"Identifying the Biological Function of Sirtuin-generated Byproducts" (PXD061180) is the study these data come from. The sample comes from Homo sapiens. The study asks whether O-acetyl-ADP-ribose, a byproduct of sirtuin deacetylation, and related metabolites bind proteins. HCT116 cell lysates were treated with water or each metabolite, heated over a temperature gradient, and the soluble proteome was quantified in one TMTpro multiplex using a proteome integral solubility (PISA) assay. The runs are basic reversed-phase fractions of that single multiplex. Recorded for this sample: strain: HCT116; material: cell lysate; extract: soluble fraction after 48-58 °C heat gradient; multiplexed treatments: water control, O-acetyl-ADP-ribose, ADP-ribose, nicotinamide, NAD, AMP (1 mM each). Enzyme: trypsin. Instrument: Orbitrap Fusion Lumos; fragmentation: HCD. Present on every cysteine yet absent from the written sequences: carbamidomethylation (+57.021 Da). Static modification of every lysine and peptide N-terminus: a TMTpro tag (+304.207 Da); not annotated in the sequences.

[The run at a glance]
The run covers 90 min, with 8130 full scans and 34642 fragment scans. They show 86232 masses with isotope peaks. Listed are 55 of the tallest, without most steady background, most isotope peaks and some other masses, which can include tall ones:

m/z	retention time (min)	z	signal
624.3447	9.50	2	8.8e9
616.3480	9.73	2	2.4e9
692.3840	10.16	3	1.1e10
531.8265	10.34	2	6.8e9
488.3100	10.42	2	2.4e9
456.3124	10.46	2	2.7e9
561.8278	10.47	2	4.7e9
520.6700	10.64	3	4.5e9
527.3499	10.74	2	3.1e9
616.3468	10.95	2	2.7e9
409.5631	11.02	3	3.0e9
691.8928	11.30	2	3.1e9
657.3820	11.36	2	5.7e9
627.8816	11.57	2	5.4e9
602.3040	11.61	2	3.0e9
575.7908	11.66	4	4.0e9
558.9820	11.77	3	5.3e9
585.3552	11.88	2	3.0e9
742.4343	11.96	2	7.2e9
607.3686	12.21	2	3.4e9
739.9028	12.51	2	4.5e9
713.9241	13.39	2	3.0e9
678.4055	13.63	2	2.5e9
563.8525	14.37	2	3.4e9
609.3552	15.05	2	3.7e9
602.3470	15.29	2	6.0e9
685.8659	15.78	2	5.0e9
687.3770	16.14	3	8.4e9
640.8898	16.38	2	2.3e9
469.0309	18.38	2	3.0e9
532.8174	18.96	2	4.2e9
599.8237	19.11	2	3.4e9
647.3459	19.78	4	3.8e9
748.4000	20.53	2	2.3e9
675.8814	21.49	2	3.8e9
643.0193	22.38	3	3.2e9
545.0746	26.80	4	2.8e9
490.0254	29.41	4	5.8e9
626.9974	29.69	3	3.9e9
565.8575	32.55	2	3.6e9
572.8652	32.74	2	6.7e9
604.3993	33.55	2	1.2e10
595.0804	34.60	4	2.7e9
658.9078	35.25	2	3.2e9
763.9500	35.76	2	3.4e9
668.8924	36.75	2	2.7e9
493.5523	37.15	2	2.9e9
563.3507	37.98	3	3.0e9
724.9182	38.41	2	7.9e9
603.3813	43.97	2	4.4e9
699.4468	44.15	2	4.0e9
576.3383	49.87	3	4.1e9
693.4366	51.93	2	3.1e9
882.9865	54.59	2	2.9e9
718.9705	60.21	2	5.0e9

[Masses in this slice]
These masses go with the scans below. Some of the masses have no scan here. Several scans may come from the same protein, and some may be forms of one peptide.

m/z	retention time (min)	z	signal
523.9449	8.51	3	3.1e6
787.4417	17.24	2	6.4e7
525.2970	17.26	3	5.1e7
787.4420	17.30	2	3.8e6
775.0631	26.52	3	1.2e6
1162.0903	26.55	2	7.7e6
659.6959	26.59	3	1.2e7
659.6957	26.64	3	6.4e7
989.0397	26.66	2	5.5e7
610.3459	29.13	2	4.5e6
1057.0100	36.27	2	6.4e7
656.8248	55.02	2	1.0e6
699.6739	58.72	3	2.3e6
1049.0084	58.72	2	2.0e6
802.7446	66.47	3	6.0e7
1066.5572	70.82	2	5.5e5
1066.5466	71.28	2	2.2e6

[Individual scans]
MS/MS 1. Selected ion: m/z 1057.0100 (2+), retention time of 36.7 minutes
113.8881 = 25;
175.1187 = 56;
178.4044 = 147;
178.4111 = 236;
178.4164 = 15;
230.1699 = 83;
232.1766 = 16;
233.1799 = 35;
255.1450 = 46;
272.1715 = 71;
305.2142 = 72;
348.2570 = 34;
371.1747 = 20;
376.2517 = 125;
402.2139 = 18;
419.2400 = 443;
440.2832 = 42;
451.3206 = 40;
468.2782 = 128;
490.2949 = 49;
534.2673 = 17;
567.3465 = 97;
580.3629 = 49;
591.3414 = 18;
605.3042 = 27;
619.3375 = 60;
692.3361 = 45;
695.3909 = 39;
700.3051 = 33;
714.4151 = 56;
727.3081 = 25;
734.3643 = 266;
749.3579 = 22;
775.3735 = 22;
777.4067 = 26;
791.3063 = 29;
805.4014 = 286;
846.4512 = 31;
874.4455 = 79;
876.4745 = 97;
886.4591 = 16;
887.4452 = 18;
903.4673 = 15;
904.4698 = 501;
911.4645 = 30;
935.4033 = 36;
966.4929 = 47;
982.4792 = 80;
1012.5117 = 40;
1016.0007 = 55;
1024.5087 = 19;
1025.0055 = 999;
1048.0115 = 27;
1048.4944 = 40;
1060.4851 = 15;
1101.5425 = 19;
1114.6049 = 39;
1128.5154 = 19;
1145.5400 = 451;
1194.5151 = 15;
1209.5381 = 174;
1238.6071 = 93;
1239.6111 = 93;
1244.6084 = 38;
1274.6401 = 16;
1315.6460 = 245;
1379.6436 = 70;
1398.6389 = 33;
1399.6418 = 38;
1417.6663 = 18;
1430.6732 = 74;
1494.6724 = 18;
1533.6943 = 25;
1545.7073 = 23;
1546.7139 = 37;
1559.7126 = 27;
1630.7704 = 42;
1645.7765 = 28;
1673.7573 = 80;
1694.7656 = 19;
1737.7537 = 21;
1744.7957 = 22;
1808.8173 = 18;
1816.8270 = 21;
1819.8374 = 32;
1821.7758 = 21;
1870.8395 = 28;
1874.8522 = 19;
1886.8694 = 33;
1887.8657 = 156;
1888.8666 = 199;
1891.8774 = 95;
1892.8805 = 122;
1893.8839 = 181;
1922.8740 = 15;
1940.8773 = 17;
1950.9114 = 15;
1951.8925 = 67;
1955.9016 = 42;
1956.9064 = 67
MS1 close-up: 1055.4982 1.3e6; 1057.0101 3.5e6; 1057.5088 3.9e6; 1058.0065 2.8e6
Suggested sequence: ANEDAVPLCM[Oxidation]SADFPR
Confidence in the match: confident
Protein: Alpha-ketoglutarate-dependent dioxygenase FTO (FTO, Q9C0B1)
Peak labels: y1 (175.1187), y2-NH3 (255.1450), y2 (272.1715), tag ion (305.2142), a1 (348.2570), internal PLC (371.1747), b1 (376.2517), y3-NH3 (402.2139), y3 (419.2400), b2 (490.2949), y4 (534.2673), a3 (591.3414), y5 (605.3042), b3 (619.3375), y6 (692.3361), b4 (734.3643), y7-CH4SO (775.3735), a5 (777.4067), b5 (805.4014), a6 (876.4745), b6-H2O (886.4591), b6-NH3 (887.4452), b6 (904.4698), y8-CH4SO (935.4033), parent-CH4SO++ (1025.0055), parent-NH3++ (1048.4944), b8 (1114.6049), y10-CH4SO (1145.5400), y10 (1209.5381), y11-CH4SO (1244.6084), b9 (1274.6401), y12-CH4SO (1315.6460), y12 (1379.6436), y13-CH4SO (1430.6732), y13 (1494.6724), y14-CH4SO (1559.7126), b13-CH4SO (1630.7704), y15-CH4SO (1673.7573), b13 (1694.7656), y15 (1737.7537)

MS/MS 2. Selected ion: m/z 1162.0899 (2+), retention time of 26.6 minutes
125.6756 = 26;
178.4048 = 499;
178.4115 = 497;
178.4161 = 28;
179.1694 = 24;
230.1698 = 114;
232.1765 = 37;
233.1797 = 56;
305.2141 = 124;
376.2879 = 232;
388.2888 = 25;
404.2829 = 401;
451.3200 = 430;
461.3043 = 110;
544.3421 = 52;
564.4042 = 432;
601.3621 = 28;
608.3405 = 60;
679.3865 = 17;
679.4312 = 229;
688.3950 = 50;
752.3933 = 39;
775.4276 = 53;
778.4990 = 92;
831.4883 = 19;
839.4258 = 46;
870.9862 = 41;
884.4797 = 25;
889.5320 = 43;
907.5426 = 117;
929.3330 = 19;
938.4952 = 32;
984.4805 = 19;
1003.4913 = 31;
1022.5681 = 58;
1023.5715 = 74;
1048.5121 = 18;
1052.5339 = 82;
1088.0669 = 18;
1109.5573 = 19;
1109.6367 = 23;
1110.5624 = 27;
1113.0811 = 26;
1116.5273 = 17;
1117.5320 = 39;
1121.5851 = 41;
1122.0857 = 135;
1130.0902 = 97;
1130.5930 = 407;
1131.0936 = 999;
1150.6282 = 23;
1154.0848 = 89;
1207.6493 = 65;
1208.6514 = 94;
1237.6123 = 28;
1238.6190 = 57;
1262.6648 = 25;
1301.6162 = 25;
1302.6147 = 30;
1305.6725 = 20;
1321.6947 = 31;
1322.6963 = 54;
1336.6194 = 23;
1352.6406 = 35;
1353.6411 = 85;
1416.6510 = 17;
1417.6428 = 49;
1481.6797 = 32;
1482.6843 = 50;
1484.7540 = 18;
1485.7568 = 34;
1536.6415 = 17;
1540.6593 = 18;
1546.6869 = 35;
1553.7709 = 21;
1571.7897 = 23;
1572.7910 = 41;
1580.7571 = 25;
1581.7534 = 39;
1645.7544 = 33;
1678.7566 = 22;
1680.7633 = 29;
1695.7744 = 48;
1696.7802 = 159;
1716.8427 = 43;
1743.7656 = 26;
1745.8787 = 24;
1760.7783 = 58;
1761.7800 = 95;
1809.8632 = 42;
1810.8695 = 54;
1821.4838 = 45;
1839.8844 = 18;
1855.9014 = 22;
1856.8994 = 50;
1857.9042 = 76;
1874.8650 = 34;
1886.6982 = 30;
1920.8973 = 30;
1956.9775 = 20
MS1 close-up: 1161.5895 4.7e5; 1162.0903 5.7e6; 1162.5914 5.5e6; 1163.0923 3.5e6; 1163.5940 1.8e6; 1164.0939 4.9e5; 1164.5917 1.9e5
Suggested sequence: VGM[Oxidation]GSSYNGQDEVDIK
Confidence in the match: confident
Protein: Alpha-ketoglutarate-dependent dioxygenase FTO (FTO, Q9C0B1)
Peak labels: tag ion (305.2141), a1 (376.2879), b1 (404.2829), y1 (451.3200), b2 (461.3043), b3-CH4SO (544.3421), y2 (564.4042), b4-CH4SO (601.3621), b3 (608.3405), y3 (679.4312), b5-CH4SO (688.3950), b5 (752.3933), b6-CH4SO (775.4276), y4 (778.4990), b6 (839.4258), y5-H2O (889.5320), y5 (907.5426), b7-CH4SO (938.4952), b7-H2O (984.4805), y6 (1022.5681), y6 iso1 (1023.5715), b8-CH4SO (1052.5339), b9-CH4SO (1109.5573), b9-CH4SO iso1 (1110.5624), b8 (1116.5273), parent-CH4SO++ (1130.0902), y7 (1150.6282), y8 (1207.6493), y8 iso1 (1208.6514), b10-CH4SO (1237.6123), b10 (1301.6162), b10 iso1 (1302.6147), y9 (1321.6947), b11-CH4SO (1352.6406), b11 (1416.6510), b12-CH4SO (1481.6797), b12-CH4SO iso1 (1482.6843), y10 (1484.7540), y11-H2O (1553.7709), y11 (1571.7897), y11 iso1 (1572.7910), b13-CH4SO (1580.7571), b13-CH4SO iso1 (1581.7534), b14-CH4SO (1695.7744), y15-CH4SO (1855.9014)

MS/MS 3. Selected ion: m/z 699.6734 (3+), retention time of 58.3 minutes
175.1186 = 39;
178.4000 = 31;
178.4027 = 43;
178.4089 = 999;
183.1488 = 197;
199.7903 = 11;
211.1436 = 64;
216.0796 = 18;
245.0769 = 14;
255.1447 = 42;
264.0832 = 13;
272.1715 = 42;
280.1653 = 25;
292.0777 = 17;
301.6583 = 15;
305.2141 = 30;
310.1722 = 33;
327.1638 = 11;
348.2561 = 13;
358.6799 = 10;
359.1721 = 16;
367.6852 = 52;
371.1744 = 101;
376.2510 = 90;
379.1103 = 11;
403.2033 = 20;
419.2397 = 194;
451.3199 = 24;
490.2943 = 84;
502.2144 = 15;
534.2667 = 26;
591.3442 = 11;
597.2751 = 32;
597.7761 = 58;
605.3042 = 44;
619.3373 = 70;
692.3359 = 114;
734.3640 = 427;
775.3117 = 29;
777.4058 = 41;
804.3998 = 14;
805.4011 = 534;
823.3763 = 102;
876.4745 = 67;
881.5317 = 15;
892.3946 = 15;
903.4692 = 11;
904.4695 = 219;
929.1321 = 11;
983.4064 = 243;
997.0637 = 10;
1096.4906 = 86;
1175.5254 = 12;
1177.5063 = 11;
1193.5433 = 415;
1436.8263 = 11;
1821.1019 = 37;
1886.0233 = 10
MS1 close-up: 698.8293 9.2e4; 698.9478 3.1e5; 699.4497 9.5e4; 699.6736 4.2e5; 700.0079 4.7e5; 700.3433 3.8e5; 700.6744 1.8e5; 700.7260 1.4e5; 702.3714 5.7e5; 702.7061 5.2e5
Compared with scan 1, the neutral mass is about 16.01 Da lighter. Recurring here: that scan's b5, b6, y1, y2, y3, y4, y5 and y6. Shifted by that mass: that scan's y10 to 1193.5433.
Suggested sequence: ANEDAVPLCMSADFPR
Confidence in the match: confident
Protein: Alpha-ketoglutarate-dependent dioxygenase FTO (FTO, Q9C0B1)
Peak labels: y1 (175.1186), internal PL-CO (183.1488), internal PL (211.1436), internal ED (245.0769), y2-NH3 (255.1447), internal CM-CO (264.0832), y2 (272.1715), internal CM (292.0777), tag ion (305.2141), a1 (348.2561), internal PLC (371.1744), b1 (376.2510), internal CMS (379.1103), y3 (419.2397), b2 (490.2943), internal PLCM (502.2144), y4 (534.2667), a3 (591.3442), y10++ (597.2751), y5 (605.3042), b3 (619.3373), y6 (692.3359), b4 (734.3640), a5 (777.4058), b5 (805.4011), y7 (823.3763), a6 (876.4745), b6 (904.4695), y8 (983.4064), y9 (1096.4906), y10-H2O (1175.5254), y10 (1193.5433)

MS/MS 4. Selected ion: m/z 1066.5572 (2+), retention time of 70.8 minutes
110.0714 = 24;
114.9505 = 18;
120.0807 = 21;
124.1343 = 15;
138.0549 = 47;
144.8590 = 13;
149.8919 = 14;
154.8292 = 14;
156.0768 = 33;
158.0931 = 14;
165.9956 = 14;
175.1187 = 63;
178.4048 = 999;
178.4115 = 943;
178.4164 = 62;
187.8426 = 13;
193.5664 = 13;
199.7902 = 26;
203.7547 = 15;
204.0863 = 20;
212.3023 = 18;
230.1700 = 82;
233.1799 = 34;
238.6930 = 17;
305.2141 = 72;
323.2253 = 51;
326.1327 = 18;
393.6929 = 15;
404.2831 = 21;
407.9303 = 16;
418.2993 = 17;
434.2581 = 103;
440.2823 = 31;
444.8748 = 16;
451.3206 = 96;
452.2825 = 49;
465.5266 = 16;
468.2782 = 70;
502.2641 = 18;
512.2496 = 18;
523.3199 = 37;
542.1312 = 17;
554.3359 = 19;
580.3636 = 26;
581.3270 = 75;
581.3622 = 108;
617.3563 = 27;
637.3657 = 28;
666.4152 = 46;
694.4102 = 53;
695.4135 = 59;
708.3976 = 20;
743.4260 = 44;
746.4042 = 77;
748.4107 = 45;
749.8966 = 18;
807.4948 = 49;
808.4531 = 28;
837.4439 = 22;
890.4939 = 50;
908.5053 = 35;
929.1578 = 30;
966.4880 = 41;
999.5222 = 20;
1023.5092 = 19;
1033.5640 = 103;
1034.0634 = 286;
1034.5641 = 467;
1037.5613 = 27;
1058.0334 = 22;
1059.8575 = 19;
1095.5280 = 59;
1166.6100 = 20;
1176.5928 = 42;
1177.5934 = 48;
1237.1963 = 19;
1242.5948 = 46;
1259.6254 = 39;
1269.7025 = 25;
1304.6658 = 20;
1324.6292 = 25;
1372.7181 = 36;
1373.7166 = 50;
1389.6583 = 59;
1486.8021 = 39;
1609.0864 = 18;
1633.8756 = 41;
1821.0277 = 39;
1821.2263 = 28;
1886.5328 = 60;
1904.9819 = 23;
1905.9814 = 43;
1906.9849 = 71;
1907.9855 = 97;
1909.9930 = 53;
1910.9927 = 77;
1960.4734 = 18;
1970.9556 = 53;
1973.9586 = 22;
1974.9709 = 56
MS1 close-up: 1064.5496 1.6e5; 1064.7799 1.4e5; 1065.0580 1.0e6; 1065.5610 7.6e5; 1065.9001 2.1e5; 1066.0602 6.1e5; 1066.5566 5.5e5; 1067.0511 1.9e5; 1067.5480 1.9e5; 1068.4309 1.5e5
Suggested sequence: FANAEEEFFYEK
Confidence in the match: probable
Protein: BRCA2 and CDKN1A-interacting protein (BCCIP, Q9P287)
Peak labels: F immonium (120.0807), tag ion (305.2141), y1 (451.3206), b1 (452.2825), b2 (523.3199), y2 (580.3636), b3 (637.3657), b4 (708.3976), y3 (743.4260), b5 (837.4439), y4 (890.4939), b6 (966.4880), y5 (1037.5613), parent-NH3++ (1058.0334), b7 (1095.5280), y6 (1166.6100), b8 (1242.5948), b9 (1389.6583)

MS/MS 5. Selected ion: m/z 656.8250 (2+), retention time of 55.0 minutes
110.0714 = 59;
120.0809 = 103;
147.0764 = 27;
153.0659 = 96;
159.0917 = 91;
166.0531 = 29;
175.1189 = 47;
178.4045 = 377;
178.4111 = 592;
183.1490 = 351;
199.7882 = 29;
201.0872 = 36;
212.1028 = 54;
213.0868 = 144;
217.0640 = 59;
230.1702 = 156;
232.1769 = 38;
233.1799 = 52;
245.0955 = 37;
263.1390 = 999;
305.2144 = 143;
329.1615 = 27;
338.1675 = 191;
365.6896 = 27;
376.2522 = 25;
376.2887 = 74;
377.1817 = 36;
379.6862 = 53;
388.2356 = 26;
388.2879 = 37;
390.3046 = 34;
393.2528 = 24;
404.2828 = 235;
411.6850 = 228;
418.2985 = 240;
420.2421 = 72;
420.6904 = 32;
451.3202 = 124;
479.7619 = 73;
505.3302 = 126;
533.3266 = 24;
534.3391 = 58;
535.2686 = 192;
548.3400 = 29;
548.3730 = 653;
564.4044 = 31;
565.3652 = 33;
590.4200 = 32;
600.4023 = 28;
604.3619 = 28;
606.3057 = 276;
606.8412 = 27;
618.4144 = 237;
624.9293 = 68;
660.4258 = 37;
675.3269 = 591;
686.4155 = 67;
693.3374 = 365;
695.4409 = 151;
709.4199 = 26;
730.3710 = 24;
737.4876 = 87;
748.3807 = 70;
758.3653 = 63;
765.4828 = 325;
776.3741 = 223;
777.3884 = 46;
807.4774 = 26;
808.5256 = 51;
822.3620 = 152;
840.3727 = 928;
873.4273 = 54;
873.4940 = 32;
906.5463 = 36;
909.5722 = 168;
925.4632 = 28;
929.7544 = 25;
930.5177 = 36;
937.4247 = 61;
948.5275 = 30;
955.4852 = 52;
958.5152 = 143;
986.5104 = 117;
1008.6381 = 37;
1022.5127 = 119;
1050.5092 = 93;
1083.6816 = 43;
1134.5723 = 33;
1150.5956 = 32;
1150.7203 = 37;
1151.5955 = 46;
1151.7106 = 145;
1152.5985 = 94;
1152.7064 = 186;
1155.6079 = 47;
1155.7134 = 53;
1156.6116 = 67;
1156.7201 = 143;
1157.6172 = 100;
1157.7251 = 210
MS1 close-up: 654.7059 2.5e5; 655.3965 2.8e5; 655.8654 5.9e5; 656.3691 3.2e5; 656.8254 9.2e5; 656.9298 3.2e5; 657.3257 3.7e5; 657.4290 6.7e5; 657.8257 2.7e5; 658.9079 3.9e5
Suggested sequence: DDASM[Oxidation]PLPF
Confidence in the match: confident
Protein: Alpha-ketoglutarate-dependent dioxygenase FTO (FTO, Q9C0B1)
Peak labels: F immonium (120.0809), y2 (263.1390), tag ion (305.2144), b1 (420.2421), b2 (535.2686), b3 (606.3057), b4-H2O (675.3269), b4 (693.3374), b5-CH4SO (776.3741), b5-H2O (822.3620), b5 (840.3727), b6-CH4SO (873.4273), b6 (937.4247), b7-CH4SO (986.5104), a7 (1022.5127), b7 (1050.5092)

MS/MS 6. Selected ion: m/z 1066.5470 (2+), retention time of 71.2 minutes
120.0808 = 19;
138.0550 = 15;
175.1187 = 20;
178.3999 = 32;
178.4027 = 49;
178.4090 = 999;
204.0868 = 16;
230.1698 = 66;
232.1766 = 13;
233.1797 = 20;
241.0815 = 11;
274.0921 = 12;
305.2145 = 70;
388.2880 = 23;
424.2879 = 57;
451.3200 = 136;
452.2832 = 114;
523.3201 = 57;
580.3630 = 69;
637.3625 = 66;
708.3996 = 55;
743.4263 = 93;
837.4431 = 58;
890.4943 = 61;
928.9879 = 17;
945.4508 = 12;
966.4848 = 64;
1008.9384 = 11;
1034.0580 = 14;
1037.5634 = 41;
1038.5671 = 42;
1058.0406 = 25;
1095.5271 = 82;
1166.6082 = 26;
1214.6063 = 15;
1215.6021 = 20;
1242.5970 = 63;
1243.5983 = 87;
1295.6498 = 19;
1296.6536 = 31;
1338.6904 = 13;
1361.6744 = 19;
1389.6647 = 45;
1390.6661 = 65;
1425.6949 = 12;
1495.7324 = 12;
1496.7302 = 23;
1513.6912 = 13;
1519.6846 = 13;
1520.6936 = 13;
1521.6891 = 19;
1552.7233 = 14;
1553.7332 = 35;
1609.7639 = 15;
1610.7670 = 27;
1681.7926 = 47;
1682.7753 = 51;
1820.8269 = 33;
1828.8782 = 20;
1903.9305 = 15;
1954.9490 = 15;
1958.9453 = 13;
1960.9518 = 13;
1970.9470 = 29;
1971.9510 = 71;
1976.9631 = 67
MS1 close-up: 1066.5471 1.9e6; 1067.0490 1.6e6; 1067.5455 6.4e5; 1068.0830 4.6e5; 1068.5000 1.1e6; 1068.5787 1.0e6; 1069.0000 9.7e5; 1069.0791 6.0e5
Same precursor as scan 4 and at about the same time. Recurring here: scan 4's b8, b9, y1, y2, y3, y4, y5 and y6.
Suggested sequence: FANAEEEFFYEK
Confidence in the match: confident
Protein: BRCA2 and CDKN1A-interacting protein (BCCIP, Q9P287)
Peak labels: F immonium (120.0808), tag ion (305.2145), a1 (424.2879), y1 (451.3200), b1 (452.2832), b2 (523.3201), y2 (580.3630), b3 (637.3625), b4 (708.3996), y3 (743.4263), b5 (837.4431), y4 (890.4943), b6 (966.4848), y5 (1037.5634), y5 iso1 (1038.5671), parent-NH3++ (1058.0406), b7 (1095.5271), y6 (1166.6082), a8 (1214.6063), a8 iso1 (1215.6021), b8 (1242.5970), b8 iso1 (1243.5983), y7 (1295.6498), a9 (1361.6744), b9 (1389.6647), b9 iso1 (1390.6661), y9 (1495.7324), b10 (1552.7233), y10 (1609.7639), y10 iso1 (1610.7670)

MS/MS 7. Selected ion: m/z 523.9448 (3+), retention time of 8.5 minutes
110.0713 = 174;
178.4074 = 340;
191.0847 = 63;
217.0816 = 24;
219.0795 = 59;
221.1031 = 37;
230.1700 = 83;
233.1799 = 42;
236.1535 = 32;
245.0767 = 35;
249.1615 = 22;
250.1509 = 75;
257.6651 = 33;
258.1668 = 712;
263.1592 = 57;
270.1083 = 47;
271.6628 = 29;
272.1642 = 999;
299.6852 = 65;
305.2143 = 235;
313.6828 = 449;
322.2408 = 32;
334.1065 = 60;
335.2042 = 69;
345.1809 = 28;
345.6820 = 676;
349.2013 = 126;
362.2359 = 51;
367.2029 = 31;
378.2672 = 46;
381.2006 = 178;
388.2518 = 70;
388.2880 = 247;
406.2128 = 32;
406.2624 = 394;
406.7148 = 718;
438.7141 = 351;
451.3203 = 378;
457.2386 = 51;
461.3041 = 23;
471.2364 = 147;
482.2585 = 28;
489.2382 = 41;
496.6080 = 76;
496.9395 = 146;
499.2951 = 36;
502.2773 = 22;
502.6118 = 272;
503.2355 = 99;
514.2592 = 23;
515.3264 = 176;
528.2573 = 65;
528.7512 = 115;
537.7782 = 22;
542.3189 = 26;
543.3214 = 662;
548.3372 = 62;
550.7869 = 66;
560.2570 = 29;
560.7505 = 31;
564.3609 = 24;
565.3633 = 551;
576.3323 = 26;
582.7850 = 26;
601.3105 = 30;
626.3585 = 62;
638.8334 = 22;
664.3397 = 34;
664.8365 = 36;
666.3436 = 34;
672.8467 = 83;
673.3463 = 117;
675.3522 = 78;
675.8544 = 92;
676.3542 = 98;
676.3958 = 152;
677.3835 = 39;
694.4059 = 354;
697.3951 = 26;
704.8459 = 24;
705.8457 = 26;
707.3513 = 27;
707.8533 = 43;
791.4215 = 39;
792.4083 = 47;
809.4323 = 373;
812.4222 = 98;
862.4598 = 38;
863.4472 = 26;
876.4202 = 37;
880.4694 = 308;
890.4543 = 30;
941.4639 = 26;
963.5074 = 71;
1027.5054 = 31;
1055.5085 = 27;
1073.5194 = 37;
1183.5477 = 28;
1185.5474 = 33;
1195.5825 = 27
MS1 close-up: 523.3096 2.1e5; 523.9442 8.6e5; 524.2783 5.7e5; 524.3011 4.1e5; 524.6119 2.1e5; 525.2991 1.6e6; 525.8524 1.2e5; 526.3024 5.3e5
Suggested sequence: THM[Oxidation]ADENK
Confidence in the match: confident
Protein: Formin-binding protein 1-like (FNBP1L, Q5T0N5)
Peak labels: H immonium (110.0713), internal M[Oxidation]A-CO (191.0847), internal DE-CO (217.0816), internal M[Oxidation]A (219.0795), internal DE (245.0767), b2-H2O++ (263.1592), b2++ (272.1642), tag ion (305.2143), internal M[Oxidation]AD (334.1065), b3++ (345.6820), a1 (378.2672), b4++ (381.2006), b1 (406.2624), b5++ (438.7141), y1 (451.3203), y6-CH4SO++ (482.2585), parent-CH4SO+++ (502.6118), b6++ (503.2355), y6++ (514.2592), a2 (515.3264), b2 (543.3214), y2-NH3 (548.3372), y7-CH4SO++ (550.7869), b7++ (560.2570), y2 (565.3633), y7++ (582.7850), b3-CH4SO (626.3585), y3-H2O (676.3958), y3-NH3 (677.3835), y3 (694.4059), b4-CH4SO (697.3951), y4-H2O (791.4215), y4-NH3 (792.4083), y4 (809.4323), b5-CH4SO (812.4222), y5-H2O (862.4598), y5-NH3 (863.4472), b5 (876.4202), y5 (880.4694), b6-CH4SO (941.4639), y6-CH4SO (963.5074), y6 (1027.5054), b7-CH4SO (1055.5085)

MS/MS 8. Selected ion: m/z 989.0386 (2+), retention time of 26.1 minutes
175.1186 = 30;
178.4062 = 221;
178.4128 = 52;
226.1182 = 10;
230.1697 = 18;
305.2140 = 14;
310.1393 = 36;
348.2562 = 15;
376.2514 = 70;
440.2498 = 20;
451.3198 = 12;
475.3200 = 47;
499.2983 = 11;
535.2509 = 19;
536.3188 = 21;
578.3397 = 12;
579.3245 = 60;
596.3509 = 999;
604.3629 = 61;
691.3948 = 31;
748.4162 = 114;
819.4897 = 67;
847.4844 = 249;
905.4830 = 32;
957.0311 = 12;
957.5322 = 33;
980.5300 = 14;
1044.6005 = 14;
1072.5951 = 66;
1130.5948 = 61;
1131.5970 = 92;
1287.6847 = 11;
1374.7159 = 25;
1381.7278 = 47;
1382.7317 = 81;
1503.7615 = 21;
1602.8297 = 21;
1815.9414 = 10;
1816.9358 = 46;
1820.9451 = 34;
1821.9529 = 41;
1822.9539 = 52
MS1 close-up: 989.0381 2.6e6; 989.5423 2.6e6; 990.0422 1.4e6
Suggested sequence: AVESGVPQPPDPPVQR
Confidence in the match: confident
Protein: BRCA2 and CDKN1A-interacting protein (BCCIP, Q9P287)
Peak labels: y1 (175.1186), internal PQ (226.1182), tag ion (305.2140), internal PPD (310.1393), a1 (348.2562), b1 (376.2514), b2 (475.3200), y4 (499.2983), internal PQPPD (535.2509), y5-NH3 (579.3245), y5 (596.3509), b3 (604.3629), b4 (691.3948), b5 (748.4162), a6 (819.4897), b6 (847.4844), y8 (905.4830), parent-NH3++ (980.5300), a8 (1044.6005), b8 (1072.5951), y10 (1130.5948), b11 (1381.7278)

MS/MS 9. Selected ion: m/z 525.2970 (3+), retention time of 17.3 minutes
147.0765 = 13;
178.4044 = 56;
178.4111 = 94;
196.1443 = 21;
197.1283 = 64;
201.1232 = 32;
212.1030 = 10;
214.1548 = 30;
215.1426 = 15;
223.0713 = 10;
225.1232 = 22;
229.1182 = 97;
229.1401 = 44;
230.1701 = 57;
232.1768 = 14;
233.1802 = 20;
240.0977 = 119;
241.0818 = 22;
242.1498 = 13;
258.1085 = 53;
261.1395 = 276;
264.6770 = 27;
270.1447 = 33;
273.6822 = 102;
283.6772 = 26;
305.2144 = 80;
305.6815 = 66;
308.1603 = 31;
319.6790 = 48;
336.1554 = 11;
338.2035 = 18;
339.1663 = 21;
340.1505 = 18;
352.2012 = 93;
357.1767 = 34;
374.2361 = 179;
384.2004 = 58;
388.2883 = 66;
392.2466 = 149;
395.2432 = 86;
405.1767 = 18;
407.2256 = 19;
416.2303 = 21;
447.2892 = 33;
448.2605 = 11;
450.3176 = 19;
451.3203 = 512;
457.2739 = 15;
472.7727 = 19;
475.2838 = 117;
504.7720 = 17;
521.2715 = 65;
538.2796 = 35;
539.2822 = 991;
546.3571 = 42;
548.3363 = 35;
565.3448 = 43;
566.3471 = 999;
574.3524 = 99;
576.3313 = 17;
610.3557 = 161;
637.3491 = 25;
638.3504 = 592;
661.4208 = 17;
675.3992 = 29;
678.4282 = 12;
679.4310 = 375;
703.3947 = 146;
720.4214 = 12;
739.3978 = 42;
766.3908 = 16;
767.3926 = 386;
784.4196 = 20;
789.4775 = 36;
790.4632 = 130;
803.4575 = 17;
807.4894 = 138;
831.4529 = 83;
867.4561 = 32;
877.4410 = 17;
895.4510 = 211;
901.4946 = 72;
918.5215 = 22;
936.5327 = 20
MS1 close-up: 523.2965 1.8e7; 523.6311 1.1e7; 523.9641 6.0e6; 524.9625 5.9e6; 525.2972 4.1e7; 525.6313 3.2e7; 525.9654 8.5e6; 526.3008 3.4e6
Suggested sequence: SM[Oxidation]VEQLDK
Confidence in the match: confident
Protein: BRCA2 and CDKN1A-interacting protein (BCCIP, Q9P287)
Peak labels: internal VE-CO (201.1232), internal QL-CO (214.1548), internal VE (229.1182), internal EQ-H2O (240.0977), internal QL (242.1498), internal EQ (258.1085), y2++ (283.6772), tag ion (305.2144), internal VEQ-H2O (339.1663), internal VEQ (357.1767), b1 (392.2466), y4-H2O++ (395.2432), y1 (451.3203), b2-CH4SO (475.2838), b2-H2O (521.2715), b2 (539.2822), y2-H2O (548.3363), y2 (566.3471), b3-CH4SO (574.3524), a3 (610.3557), b3 (638.3504), y3-H2O (661.4208), y3 (679.4310), b4-CH4SO (703.3947), a4 (739.3978), b4 (767.3926), y4-H2O (789.4775), y4-NH3 (790.4632), y4 (807.4894), b5-CH4SO (831.4529), a5 (867.4561), b5-H2O (877.4410), b5 (895.4510), y5-H2O (918.5215), y5 (936.5327)

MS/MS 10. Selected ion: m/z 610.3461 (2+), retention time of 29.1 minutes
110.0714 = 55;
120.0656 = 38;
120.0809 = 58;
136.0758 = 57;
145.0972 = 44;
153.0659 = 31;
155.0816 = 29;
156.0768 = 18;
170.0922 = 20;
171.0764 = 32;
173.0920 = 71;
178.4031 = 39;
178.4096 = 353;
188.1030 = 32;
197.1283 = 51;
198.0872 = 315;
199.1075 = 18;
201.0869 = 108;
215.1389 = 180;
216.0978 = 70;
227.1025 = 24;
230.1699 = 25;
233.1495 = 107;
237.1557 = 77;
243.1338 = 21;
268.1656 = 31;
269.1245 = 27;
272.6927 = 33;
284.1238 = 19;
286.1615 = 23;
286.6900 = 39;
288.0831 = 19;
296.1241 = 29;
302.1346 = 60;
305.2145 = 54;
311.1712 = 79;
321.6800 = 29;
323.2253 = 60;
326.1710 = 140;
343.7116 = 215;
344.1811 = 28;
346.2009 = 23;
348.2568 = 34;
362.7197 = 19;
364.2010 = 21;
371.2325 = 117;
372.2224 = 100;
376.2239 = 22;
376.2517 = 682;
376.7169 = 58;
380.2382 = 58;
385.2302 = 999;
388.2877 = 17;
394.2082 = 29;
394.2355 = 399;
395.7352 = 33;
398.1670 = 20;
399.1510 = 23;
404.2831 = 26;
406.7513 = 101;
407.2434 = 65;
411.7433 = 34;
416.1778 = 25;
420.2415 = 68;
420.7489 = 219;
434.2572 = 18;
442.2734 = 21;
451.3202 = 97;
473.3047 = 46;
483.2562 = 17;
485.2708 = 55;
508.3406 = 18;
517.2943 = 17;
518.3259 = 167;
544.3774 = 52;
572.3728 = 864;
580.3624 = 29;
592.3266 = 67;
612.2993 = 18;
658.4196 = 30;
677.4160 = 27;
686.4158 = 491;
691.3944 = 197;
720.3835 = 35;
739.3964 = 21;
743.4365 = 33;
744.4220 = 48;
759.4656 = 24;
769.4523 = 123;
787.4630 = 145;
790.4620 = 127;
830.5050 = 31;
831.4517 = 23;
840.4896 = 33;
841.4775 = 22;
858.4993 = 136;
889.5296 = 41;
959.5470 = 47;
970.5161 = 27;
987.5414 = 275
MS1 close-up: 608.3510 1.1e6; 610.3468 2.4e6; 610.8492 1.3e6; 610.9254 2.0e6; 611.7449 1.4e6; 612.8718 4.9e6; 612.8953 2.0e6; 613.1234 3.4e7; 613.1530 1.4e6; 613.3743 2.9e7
Suggested sequence: APVNTAELT
Confidence in the match: confident
Protein: BRCA2 and CDKN1A-interacting protein (BCCIP, Q9P287)
Peak labels: y1 (120.0656), y2-H2O (215.1389), y2 (233.1495), internal TAE-H2O (284.1238), internal TAE (302.1346), tag ion (305.2145), internal PVN (311.1712), y3-H2O (344.1811), a1 (348.2568), b1 (376.2517), internal NTAE (416.1778), b2 (473.3047), internal PVNTA (483.2562), a3 (544.3774), b3 (572.3728), internal PVNTAE (612.2993), a4 (658.4196), b4 (686.4158), a5 (759.4656), b5-H2O (769.4523), b5 (787.4630), a6 (830.5050), b6-H2O (840.4896), b6-NH3 (841.4775), b6 (858.4993), a7 (959.5470), b7-NH3 (970.5161), b7 (987.5414)

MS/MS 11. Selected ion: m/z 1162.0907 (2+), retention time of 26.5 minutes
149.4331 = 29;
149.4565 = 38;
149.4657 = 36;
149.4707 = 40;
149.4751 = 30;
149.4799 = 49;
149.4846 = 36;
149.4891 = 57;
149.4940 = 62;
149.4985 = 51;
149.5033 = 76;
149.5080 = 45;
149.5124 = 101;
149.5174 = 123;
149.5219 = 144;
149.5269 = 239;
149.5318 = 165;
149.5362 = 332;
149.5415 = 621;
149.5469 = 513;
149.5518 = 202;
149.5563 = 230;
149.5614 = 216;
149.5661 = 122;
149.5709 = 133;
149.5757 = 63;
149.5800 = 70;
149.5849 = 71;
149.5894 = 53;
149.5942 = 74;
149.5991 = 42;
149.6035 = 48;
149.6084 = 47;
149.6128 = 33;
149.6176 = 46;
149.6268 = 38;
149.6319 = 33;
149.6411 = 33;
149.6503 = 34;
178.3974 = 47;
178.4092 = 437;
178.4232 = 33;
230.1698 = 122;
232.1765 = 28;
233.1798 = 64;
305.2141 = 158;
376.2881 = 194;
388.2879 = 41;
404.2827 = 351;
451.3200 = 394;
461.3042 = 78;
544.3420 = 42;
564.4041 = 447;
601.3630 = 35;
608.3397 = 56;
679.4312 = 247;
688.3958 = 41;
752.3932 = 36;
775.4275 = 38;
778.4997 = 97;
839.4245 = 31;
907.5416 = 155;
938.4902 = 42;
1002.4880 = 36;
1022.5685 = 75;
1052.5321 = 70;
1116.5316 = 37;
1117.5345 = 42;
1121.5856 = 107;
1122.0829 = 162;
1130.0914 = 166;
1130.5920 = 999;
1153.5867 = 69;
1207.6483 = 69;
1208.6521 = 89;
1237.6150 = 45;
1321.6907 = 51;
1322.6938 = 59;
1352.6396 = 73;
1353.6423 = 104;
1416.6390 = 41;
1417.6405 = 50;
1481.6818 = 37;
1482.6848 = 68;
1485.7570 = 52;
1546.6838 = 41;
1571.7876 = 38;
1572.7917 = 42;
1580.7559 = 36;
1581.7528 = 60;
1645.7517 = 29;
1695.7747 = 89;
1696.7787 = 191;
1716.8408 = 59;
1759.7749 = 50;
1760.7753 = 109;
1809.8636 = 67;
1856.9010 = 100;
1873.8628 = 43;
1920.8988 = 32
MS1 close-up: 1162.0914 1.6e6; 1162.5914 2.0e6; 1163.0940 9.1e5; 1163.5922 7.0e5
The same precursor as scan 2 and at about the same time. The peaks in common include scan 2's y2, y3, y4, y5, y6, y8, y9 and y11.
Suggested sequence: VGM[Oxidation]GSSYNGQDEVDIK
Confidence in the match: confident
Protein: Alpha-ketoglutarate-dependent dioxygenase FTO (FTO, Q9C0B1)
Peak labels: tag ion (305.2141), a1 (376.2881), b1 (404.2827), y1 (451.3200), b2 (461.3042), b3-CH4SO (544.3420), y2 (564.4041), b4-CH4SO (601.3630), b3 (608.3397), y3 (679.4312), b5-CH4SO (688.3958), b5 (752.3932), b6-CH4SO (775.4275), y4 (778.4997), b6 (839.4245), y5 (907.5416), b7-CH4SO (938.4902), b7 (1002.4880), y6 (1022.5685), b8-CH4SO (1052.5321), b8 (1116.5316), b8 iso1 (1117.5345), parent-CH4SO++ (1130.0914), parent-NH3++ (1153.5867), y8 (1207.6483), y8 iso1 (1208.6521), b10-CH4SO (1237.6150), y9 (1321.6907), y9 iso1 (1322.6938), b11-CH4SO (1352.6396), b11-CH4SO iso1 (1353.6423), b11 (1416.6390), b11 iso1 (1417.6405), b12-CH4SO (1481.6818), y11 (1571.7876), y11 iso1 (1572.7917), b13-CH4SO (1580.7559), b13-CH4SO iso1 (1581.7528), b14-CH4SO (1695.7747), b14 (1759.7749)

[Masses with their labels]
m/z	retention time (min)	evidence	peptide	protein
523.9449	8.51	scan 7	THM[Oxidation]ADENK	FNBP1L
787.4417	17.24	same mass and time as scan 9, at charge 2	SM[Oxidation]VEQLDK	BCCIP
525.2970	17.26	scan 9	SM[Oxidation]VEQLDK	BCCIP
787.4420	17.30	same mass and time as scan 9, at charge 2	SM[Oxidation]VEQLDK	BCCIP
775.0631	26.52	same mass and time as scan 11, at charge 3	VGM[Oxidation]GSSYNGQDEVDIK	FTO
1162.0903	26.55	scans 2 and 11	VGM[Oxidation]GSSYNGQDEVDIK	FTO
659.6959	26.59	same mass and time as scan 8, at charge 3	AVESGVPQPPDPPVQR	BCCIP
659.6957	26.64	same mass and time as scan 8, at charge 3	AVESGVPQPPDPPVQR	BCCIP
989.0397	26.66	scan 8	AVESGVPQPPDPPVQR	BCCIP
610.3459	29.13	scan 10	APVNTAELT	BCCIP
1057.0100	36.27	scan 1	ANEDAVPLCM[Oxidation]SADFPR	FTO
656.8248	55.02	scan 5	DDASM[Oxidation]PLPF	FTO
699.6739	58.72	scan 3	ANEDAVPLCMSADFPR	FTO
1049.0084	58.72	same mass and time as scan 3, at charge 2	ANEDAVPLCMSADFPR	FTO
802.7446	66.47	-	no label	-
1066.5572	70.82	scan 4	FANAEEEFFYEK	BCCIP
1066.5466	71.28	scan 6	FANAEEEFFYEK	BCCIP

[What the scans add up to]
- Scans 1, 2, 3, 5 and 11: 3 peptides of Alpha-ketoglutarate-dependent dioxygenase FTO (FTO, Q9C0B1). These scans cover residues 163-194 and 479-487 of its 505 residues.
- Scans 4, 6, 8, 9 and 10: 4 peptides of BRCA2 and CDKN1A-interacting protein (BCCIP, Q9P287). These scans cover residues 9-24, 85-93, 160-167 and 248-259 of its 314 residues.